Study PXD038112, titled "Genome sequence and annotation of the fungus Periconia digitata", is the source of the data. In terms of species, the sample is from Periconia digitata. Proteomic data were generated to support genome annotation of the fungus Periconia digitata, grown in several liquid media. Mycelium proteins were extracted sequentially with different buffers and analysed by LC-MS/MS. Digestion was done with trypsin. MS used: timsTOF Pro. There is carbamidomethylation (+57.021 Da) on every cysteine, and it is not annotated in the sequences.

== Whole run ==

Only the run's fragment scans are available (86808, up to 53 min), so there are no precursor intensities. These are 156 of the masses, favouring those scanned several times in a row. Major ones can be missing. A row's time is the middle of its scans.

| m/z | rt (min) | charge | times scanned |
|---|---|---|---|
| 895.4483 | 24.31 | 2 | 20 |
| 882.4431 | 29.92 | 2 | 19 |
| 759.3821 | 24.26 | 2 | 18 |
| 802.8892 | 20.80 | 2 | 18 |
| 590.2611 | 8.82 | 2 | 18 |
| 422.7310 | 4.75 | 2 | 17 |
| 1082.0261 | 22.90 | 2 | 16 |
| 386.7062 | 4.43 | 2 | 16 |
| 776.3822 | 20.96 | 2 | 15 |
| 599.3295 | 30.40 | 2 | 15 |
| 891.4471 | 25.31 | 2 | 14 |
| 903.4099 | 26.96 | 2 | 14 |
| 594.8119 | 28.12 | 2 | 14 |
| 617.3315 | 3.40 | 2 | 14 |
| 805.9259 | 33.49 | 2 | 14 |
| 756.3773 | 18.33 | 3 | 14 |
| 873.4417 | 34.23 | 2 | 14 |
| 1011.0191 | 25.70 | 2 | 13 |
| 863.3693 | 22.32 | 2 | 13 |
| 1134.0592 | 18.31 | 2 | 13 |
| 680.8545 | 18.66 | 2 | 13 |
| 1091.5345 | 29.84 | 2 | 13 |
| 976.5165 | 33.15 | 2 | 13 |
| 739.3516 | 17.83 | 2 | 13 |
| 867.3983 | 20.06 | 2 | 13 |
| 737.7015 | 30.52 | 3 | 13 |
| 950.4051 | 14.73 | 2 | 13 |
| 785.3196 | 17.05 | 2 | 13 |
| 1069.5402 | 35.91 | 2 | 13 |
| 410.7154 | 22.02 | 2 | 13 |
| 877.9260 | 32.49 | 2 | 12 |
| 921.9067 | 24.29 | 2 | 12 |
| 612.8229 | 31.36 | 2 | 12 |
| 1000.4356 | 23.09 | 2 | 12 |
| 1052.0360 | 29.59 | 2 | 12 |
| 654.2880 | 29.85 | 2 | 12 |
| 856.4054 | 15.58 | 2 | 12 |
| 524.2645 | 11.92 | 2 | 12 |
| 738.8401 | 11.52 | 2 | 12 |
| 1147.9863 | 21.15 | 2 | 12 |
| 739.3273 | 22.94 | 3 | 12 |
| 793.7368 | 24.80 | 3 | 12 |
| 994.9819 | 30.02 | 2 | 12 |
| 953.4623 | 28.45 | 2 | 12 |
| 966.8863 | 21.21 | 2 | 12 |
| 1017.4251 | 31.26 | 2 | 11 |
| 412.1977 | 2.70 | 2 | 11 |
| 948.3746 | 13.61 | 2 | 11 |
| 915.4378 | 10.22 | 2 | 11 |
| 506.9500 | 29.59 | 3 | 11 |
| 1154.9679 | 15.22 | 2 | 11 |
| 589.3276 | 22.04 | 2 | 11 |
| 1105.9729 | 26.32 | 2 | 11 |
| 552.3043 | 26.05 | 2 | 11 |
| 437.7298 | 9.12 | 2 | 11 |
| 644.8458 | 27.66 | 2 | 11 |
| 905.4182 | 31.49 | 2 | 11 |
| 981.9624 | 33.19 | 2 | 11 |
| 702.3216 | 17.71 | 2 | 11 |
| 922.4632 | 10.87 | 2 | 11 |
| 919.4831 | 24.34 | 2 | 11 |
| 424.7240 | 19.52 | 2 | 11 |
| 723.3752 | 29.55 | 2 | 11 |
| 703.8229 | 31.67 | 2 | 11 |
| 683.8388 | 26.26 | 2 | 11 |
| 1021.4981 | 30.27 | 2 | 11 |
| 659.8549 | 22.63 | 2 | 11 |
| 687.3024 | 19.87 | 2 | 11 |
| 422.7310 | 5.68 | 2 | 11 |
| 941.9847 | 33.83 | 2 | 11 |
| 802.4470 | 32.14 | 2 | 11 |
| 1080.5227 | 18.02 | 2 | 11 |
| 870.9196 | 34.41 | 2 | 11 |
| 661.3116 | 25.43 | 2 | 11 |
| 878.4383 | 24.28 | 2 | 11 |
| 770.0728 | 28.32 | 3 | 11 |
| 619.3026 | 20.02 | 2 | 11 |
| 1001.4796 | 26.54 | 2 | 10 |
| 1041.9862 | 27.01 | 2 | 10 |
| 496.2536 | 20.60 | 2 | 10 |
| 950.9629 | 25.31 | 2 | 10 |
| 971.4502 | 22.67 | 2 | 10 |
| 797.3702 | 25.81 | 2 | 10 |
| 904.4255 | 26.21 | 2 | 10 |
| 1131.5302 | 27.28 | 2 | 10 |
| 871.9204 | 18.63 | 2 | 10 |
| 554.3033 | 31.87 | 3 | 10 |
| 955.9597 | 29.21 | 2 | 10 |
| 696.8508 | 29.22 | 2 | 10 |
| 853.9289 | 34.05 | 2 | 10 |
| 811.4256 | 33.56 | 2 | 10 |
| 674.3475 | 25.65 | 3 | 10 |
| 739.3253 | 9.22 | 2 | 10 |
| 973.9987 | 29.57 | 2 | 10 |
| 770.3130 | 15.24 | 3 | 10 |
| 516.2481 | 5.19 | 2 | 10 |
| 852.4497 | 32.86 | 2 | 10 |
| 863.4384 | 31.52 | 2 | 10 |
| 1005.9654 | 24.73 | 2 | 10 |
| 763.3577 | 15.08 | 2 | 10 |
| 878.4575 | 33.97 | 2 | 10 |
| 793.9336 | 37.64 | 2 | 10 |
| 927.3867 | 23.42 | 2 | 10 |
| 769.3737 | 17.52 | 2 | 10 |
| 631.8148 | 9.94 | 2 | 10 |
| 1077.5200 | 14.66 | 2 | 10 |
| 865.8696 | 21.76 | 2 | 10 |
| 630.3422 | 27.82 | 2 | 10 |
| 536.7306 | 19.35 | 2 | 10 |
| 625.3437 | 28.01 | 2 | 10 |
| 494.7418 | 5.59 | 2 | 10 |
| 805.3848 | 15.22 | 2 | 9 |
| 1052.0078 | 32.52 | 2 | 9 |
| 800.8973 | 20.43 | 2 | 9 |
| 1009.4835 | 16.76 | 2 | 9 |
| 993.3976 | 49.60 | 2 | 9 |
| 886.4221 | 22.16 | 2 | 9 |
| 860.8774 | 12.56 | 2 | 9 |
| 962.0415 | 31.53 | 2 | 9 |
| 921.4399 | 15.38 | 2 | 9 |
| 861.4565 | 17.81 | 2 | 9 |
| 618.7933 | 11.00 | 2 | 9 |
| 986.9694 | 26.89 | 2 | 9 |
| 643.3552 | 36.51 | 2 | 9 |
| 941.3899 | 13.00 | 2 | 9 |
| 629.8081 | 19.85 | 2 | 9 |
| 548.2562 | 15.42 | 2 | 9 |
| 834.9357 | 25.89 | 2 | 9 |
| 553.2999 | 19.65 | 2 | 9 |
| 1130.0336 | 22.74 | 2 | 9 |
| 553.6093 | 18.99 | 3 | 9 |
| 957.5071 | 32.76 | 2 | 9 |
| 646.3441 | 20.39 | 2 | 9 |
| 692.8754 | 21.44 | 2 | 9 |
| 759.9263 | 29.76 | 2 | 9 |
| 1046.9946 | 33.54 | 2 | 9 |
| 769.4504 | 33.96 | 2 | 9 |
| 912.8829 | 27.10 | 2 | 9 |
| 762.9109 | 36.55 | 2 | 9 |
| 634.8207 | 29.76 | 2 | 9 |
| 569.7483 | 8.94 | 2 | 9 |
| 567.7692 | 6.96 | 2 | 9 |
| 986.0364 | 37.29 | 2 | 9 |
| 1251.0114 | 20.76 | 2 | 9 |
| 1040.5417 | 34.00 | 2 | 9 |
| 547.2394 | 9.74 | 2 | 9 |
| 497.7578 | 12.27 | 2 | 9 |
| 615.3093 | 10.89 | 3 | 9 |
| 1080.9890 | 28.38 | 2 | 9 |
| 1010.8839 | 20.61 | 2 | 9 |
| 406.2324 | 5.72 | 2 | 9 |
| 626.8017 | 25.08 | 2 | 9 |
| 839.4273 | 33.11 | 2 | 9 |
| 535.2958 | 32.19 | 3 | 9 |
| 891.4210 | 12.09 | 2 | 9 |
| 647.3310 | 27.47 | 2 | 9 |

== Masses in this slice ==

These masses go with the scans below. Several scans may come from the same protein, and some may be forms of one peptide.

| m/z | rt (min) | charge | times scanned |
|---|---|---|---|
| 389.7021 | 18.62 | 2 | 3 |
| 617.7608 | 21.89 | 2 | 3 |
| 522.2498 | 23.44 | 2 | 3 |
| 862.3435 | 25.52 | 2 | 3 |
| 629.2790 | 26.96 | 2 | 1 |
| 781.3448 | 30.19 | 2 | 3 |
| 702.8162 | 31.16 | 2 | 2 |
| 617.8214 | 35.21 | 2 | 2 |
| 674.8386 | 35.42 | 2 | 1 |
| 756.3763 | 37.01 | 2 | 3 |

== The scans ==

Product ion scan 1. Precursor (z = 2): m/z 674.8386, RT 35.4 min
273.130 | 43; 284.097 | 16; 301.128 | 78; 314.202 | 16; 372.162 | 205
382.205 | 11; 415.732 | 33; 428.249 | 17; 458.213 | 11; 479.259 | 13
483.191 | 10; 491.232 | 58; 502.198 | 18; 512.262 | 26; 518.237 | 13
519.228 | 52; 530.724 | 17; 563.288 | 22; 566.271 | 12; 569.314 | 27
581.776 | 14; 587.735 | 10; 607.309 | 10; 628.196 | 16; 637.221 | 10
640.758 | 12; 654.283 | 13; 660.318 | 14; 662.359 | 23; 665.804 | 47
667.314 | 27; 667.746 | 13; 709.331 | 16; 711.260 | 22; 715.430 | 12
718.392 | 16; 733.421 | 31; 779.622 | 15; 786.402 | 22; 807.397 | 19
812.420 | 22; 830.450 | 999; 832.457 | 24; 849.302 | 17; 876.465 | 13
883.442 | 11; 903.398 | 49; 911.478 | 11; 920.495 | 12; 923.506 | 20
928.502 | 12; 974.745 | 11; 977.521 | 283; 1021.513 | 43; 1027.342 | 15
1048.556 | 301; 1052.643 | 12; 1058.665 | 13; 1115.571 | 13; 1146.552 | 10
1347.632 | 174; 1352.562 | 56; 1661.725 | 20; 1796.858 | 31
Matched peaks: 563.288 y5+; 662.359 y6+; 830.450 y8+; 415.732 y8++; 977.521 y9+; 1048.556 y10+; 301.128 b2+; 372.162 b3+; 519.228 b4+; 786.402 b7+; 284.097 b2-NH3+; 502.198 b4-NH3+; 273.130 a2+
Hits:
- NWAFPAVGTVMR (85%)

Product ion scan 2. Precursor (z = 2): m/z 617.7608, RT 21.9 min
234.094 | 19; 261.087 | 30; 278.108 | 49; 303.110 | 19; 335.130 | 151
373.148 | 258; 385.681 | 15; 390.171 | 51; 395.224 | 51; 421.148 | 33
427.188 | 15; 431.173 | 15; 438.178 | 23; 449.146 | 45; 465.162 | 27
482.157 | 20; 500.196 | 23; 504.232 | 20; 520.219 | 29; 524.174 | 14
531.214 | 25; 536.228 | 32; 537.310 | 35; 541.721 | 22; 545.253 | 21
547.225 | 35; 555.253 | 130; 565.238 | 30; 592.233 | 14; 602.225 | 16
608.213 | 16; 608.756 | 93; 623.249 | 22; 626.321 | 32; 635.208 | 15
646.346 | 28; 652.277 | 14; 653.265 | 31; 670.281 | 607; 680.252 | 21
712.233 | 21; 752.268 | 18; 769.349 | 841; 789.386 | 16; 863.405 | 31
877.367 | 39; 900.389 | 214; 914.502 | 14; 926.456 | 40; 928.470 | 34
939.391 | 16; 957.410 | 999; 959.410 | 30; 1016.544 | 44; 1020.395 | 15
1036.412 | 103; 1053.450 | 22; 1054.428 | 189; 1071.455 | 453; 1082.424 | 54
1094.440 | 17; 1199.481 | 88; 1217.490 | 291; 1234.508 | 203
Matched peaks: 395.224 y3+; 555.253 y4+; 670.281 y5+; 769.349 y6+; 900.389 y7+; 957.410 y8+; 1071.455 y9+; 536.228 y9++; 278.108 b2+; 335.130 b3+; 565.238 b5+; 680.252 b6+; 652.277 y5-H2O+; 939.391 y8-H2O+; 1053.450 y9-H2O+; 1054.428 y9-NH3+; 261.087 b2-NH3+; 449.146 b4-NH3+; 547.225 b5-H2O+; 608.756 p-H2O++; 1234.508 p+; 303.110 int. NGM; 524.174 int. DCFT
Hits:
- YNGMVDCFTK (99%)

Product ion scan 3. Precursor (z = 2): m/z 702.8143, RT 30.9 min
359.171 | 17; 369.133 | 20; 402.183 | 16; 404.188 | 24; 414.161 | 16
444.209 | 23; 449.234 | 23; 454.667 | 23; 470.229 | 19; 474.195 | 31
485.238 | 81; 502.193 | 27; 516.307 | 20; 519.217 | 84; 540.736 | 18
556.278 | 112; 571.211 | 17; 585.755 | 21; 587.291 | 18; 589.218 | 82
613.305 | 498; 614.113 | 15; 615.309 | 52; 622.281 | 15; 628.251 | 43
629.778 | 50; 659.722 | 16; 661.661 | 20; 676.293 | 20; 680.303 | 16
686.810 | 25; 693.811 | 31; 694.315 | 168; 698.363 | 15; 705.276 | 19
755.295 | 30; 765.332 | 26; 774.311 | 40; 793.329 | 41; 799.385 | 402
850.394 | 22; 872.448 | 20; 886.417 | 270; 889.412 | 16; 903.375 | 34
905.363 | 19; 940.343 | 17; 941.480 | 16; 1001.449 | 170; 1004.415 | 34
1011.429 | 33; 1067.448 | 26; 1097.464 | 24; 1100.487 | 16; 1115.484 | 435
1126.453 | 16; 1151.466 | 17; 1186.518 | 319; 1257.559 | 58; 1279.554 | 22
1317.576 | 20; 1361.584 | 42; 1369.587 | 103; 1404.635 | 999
Matched peaks: 556.278 y4+; 613.305 y5+; 799.385 y6+; 886.417 y7+; 1001.449 y8+; 1115.484 y9+; 1186.518 y10+; 1257.559 y11+; 404.188 b4+; 519.217 b5+; 1067.448 b10+; 1097.464 y9-H2O+; 502.193 b5-NH3+; 589.218 b6-NH3+; 774.311 b7-H2O+; 693.811 p-H2O++
Hits:
- FAANDSWGAFYR (99%)

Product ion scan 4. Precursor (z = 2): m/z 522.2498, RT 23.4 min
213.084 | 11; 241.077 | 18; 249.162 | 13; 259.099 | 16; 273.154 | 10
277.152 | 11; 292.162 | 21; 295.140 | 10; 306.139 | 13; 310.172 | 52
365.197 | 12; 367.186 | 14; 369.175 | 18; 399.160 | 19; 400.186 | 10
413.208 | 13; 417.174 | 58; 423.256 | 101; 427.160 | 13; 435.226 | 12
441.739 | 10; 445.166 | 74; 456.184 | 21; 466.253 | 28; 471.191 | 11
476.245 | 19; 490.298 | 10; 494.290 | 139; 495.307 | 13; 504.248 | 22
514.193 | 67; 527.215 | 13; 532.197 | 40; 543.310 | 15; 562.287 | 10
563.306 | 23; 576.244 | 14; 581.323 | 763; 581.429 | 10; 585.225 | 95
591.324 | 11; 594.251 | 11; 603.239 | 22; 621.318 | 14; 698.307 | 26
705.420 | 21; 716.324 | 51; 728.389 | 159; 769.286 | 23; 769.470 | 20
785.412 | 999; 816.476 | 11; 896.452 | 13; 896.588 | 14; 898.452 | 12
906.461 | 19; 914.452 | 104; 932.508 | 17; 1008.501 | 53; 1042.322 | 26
Matched peaks: 310.172 y2+; 423.256 y3+; 494.290 y4+; 581.323 y5+; 728.389 y6+; 785.412 y7+; 914.452 y8+; 292.162 y2-H2O+; 241.077 b2-H2O+; 445.166 b4-H2O+; 532.197 b5-H2O+; 603.239 b6-H2O+; 716.324 b7-H2O+; 277.152 int. LY; 306.139 int. FSA
Hits:
- EEGFSALYK (99%)

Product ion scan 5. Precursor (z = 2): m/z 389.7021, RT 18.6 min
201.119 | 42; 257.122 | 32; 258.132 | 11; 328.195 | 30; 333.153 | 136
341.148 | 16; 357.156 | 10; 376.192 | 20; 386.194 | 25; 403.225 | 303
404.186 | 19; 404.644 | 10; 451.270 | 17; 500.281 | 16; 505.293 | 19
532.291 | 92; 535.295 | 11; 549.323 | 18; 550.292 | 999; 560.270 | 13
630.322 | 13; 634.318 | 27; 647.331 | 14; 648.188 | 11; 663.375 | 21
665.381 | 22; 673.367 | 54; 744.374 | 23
Matched peaks: 403.225 y4+; 550.292 y5+; 663.375 y6+; 376.192 b3+; 328.195 y3-H2O+; 257.122 int. GQA; 333.153 int. FGQ
Hits:
- DLFGQAK (90%)

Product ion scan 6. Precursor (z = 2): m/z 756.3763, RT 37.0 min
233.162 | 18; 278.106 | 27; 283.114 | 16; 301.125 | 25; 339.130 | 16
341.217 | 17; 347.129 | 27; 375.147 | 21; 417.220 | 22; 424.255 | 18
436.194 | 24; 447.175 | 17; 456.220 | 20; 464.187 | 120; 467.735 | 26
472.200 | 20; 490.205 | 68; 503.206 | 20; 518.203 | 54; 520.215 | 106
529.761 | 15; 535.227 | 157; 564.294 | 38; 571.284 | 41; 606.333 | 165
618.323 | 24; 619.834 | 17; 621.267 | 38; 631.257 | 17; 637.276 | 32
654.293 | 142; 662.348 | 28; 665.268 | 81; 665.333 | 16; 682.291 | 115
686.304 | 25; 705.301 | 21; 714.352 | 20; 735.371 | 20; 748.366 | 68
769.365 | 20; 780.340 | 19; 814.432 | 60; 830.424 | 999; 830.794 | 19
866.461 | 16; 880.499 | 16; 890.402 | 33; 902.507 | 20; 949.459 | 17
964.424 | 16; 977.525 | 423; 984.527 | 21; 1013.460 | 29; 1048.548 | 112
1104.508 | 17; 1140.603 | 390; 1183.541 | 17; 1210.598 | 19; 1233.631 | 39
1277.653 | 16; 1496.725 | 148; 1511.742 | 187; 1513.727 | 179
Compared with scan 1, the neutral mass is about 163.08 Da heavier. Recurring here: scan 1's y6+, y9+ and y10+. Moved by the same mass: scan 1's b3+ to 535.227 (b4+ here), b4+ to 682.291 (b5+ here), b7+ to 949.459 (b8+ here).
Matched peaks: 662.348 y6+; 977.525 y9+; 1048.548 y10+; 278.106 b2+; 464.187 b3+; 535.227 b4+; 682.291 b5+; 949.459 b8+; 447.175 b3-NH3+; 518.203 b4-NH3+; 665.268 b5-NH3+; 436.194 a3+; 1511.742 p+
Hits:
- YNWAFPAVGTVMR (90%)

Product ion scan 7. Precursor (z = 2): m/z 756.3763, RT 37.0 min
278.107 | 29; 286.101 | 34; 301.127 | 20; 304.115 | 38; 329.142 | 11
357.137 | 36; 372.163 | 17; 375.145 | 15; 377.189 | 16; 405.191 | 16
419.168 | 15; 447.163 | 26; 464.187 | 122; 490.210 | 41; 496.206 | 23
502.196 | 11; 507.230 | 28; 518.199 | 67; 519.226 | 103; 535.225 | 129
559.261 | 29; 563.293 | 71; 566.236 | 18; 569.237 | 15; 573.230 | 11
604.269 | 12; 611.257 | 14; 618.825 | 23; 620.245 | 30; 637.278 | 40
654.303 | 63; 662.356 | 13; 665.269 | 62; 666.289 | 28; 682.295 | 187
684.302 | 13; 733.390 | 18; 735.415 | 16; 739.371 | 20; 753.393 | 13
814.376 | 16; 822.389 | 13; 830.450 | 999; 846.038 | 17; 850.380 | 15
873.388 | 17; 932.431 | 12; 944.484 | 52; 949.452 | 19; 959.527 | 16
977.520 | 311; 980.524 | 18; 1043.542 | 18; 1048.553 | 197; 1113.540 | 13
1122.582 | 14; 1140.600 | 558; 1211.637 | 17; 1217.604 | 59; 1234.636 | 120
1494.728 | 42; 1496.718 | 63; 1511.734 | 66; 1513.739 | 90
Same precursor as scan 6 and at about the same time. Shared peaks include that scan's b2+, b3+, b4+, b5+, b8+, y6+, y9+ and y10+.
Matched peaks: 563.293 y5+; 662.356 y6+; 733.390 y7+; 830.450 y8+; 977.520 y9+; 1048.553 y10+; 1234.636 y11+; 278.107 b2+; 464.187 b3+; 535.225 b4+; 682.295 b5+; 850.380 b7+; 949.452 b8+; 1217.604 y11-NH3+; 447.163 b3-NH3+; 518.199 b4-NH3+; 665.269 b5-NH3+; 932.431 b8-NH3+; 507.230 a4+; 654.303 a5+; 822.389 a7+; 1511.734 p+; 301.127 int. NW; 372.163 int. NWA; 405.191 int. WAF
Hits:
- YNWAFPAVGTVMR (99%)

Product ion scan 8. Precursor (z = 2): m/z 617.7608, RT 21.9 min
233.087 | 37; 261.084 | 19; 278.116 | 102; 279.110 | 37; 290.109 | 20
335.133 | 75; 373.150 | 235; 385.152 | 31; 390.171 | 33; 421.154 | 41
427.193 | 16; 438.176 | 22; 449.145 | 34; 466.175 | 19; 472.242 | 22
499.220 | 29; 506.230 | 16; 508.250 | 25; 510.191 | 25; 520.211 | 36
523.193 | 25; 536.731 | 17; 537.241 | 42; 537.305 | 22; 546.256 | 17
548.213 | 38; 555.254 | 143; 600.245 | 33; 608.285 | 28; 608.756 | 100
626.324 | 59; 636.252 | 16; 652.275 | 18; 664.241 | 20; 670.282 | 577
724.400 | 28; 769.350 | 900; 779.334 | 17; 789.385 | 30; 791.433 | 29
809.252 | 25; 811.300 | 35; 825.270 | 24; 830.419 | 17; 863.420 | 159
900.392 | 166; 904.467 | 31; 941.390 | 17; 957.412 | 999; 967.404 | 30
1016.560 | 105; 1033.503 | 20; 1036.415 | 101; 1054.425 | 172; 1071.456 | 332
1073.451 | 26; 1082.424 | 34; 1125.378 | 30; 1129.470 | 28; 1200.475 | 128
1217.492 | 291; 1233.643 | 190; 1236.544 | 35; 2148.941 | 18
The same precursor as scan 2 and at about the same time. Recurring here: that scan's b2+, b3+, y4+, y5+, y6+, y7+, y8+ and y9+.
Matched peaks: 555.254 y4+; 670.282 y5+; 769.350 y6+; 900.392 y7+; 957.412 y8+; 1071.456 y9+; 278.116 b2+; 335.133 b3+; 466.175 b4+; 537.241 y4-H2O+; 652.275 y5-H2O+; 1054.425 y9-NH3+; 261.084 b2-NH3+; 449.145 b4-NH3+; 548.213 b5-NH3+; 438.176 a4+; 608.756 p-H2O++
Hits:
- YNGMVDCFTK (99%)

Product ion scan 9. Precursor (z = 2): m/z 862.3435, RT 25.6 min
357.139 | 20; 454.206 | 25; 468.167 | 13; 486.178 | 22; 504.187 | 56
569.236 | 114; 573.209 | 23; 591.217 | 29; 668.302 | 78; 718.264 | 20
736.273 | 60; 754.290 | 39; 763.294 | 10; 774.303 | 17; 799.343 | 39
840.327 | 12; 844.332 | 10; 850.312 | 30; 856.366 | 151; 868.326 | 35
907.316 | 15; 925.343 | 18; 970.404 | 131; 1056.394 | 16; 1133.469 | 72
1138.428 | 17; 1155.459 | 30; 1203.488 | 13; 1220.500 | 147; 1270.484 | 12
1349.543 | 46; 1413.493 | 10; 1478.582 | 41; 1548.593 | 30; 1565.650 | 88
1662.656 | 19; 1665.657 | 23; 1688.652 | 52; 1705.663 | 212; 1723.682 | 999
Matched peaks: 454.206 y3+; 569.236 y4+; 668.302 y5+; 799.343 y6+; 856.366 y7+; 970.404 y8+; 1133.469 y9+; 1220.500 y10+; 1349.543 y11+; 1478.582 y12+; 504.187 b5+; 591.217 b6+; 754.290 b7+; 868.326 b8+; 925.343 b9+; 1056.394 b10+; 1155.459 b11+; 1270.484 b12+; 1203.488 y10-NH3+; 1548.593 y13-NH3+; 774.303 y13-H2O++; 357.139 b4-H2O+; 486.178 b5-H2O+; 573.209 b6-H2O+; 736.273 b7-H2O+; 850.312 b8-H2O+; 1138.428 b11-NH3+; 1413.493 b13-NH3+; 840.327 a8+; 1723.682 p+
Hits:
- GTSEESYNGMVDCFK (99%)

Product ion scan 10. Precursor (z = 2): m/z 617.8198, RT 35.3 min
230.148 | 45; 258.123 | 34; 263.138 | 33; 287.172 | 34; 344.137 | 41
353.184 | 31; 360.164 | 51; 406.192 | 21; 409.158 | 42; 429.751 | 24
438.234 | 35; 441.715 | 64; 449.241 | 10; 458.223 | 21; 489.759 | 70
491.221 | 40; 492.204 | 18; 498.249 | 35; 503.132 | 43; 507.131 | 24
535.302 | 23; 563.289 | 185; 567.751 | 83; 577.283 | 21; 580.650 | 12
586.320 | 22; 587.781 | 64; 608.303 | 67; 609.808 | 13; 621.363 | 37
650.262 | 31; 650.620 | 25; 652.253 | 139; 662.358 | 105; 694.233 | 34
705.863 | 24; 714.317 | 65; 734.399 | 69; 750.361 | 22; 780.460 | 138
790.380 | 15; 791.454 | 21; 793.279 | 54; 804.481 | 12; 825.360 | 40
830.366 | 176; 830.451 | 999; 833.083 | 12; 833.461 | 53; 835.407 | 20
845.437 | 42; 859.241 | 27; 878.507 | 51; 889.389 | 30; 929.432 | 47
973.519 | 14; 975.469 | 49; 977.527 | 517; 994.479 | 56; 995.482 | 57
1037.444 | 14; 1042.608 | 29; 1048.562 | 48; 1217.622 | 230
Compared with scan 1, the neutral mass is about 114.04 Da lighter. Shared peaks include that scan's y5+, y6+, y8+, y9+ and y10+. Shifted by that mass: that scan's b3+ to 258.123 (b2+ here).
Matched peaks: 563.289 y5+; 662.358 y6+; 830.451 y8+; 977.527 y9+; 1048.562 y10+; 258.123 b2+
Hits:
- WAFPAVGTVMR (98%)

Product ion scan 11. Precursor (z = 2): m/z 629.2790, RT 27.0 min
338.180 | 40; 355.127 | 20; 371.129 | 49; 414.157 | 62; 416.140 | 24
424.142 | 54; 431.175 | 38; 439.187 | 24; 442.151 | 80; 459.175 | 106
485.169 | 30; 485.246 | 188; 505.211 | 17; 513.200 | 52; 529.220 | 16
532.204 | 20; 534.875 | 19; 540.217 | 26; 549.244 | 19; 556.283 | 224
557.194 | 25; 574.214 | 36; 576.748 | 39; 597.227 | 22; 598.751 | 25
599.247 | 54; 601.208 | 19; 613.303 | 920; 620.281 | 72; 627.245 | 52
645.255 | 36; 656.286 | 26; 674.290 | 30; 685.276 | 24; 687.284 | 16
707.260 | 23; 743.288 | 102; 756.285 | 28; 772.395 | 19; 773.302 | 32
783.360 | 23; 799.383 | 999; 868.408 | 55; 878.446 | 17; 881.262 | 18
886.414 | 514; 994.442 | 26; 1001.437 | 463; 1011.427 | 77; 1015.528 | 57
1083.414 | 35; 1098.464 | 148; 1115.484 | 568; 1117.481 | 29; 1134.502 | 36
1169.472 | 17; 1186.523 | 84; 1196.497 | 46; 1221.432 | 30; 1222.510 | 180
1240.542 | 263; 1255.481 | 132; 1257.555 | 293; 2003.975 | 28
Compared with scan 3, this peptide measures about 147.07 Da lighter. The peaks in common include scan 3's y4+, y5+, y6+, y7+, y8+, y9+ and y10+.
Matched peaks: 338.180 y2+; 485.246 y3+; 556.283 y4+; 613.303 y5+; 799.383 y6+; 886.414 y7+; 1001.437 y8+; 1115.484 y9+; 1186.523 y10+; 459.175 b5+; 645.255 b6+; 868.408 y7-H2O+; 1098.464 y9-NH3+; 549.244 y9-H2O++; 355.127 b4-NH3+; 442.151 b5-NH3+; 627.245 b6-H2O+; 756.285 b8-NH3+; 620.281 p-H2O++; 1257.555 p+
Hits:
- AANDSWGAFYR (99%)

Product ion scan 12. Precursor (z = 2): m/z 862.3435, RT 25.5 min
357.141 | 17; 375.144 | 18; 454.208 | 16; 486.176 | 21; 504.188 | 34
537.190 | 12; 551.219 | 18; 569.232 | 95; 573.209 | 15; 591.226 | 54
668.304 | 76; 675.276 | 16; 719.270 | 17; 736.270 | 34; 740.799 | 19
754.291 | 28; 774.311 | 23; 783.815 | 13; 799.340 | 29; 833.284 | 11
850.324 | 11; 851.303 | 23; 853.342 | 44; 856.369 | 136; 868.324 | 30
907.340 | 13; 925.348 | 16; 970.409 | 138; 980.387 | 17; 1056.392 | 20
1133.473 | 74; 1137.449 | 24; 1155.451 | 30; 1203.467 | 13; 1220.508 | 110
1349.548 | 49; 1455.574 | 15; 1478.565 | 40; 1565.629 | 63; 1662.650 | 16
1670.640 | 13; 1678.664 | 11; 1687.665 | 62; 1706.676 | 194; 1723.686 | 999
Same precursor as scan 9 and at about the same time. The peaks in common include that scan's y5+, y6+, y7+, y8+, y9+, y10+, y11+ and y12+.
Matched peaks: 454.208 y3+; 569.232 y4+; 668.304 y5+; 799.340 y6+; 856.369 y7+; 970.409 y8+; 1133.473 y9+; 1220.508 y10+; 1349.548 y11+; 675.276 y11++; 1478.565 y12+; 1565.629 y13+; 375.144 b4+; 504.188 b5+; 591.226 b6+; 754.291 b7+; 868.324 b8+; 925.348 b9+; 1056.392 b10+; 1155.451 b11+; 551.219 y4-H2O+; 1203.467 y10-NH3+; 774.311 y13-H2O++; 357.141 b4-H2O+; 486.176 b5-H2O+; 573.209 b6-H2O+; 736.270 b7-H2O+; 850.324 b8-H2O+; 851.303 b8-NH3+; 907.340 b9-H2O+; 1137.449 b11-H2O+; 853.342 p-H2O++; 1723.686 p+
Hits:
- GTSEESYNGMVDCFK (99%)

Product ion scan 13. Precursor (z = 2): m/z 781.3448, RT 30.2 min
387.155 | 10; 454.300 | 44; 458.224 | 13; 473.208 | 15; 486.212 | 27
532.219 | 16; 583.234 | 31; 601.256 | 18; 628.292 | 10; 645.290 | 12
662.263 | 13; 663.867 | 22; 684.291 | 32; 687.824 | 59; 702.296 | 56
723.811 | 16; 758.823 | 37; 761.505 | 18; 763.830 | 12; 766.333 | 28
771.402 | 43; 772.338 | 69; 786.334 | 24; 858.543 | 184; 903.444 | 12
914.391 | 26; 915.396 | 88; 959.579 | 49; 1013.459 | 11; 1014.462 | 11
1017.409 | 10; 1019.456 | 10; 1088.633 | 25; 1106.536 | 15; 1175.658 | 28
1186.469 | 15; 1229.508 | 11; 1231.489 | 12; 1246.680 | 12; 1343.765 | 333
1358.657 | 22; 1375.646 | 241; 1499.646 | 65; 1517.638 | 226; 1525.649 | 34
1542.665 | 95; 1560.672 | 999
Matched peaks: none
Hits: not identified
Several fragments fit a peptide of similar m/z: DTPASETPPPLPPLK, charge 2, m/z 780.41; its peaks: 454.300 y4+; 702.296 b7+; 858.543 y8+; 1088.633 y10+; 1106.536 b11+; 1343.765 y13+

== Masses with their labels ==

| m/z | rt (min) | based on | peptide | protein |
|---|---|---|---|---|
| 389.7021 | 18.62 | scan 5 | DLFGQAK | Uncharacterized protein (A0A9W4U3M2) |
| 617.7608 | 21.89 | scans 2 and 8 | YNGMVDCFTK | Uncharacterized protein (A0A9W4U3M2) |
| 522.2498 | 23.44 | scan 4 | EEGFSALYK | Uncharacterized protein (A0A9W4U3M2) |
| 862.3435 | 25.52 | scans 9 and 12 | GTSEESYNGMVDCFK | Uncharacterized protein (A0A9W4U3M2) |
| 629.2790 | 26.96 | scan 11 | AANDSWGAFYR | Uncharacterized protein (A0A9W4U3M2) |
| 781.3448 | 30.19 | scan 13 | not assigned | - |
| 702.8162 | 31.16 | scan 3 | FAANDSWGAFYR | Uncharacterized protein (A0A9W4U3M2) |
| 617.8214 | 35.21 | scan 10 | WAFPAVGTVMR | Uncharacterized protein (A0A9W4U3M2) |
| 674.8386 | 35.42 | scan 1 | NWAFPAVGTVMR | Uncharacterized protein (A0A9W4U3M2) |
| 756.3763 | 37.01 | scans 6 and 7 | YNWAFPAVGTVMR | Uncharacterized protein (A0A9W4U3M2) |

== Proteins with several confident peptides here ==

- Scans 1, 2, 3, 4, 5, 6, 7, 8, 9, 10, 11 and 12: 9 peptides of Uncharacterized protein (PDIGIT_LOCUS774, A0A9W4U3M2). These scans cover residues 45-59, 89-107, 147-156 and 246-267 of its 302 residues.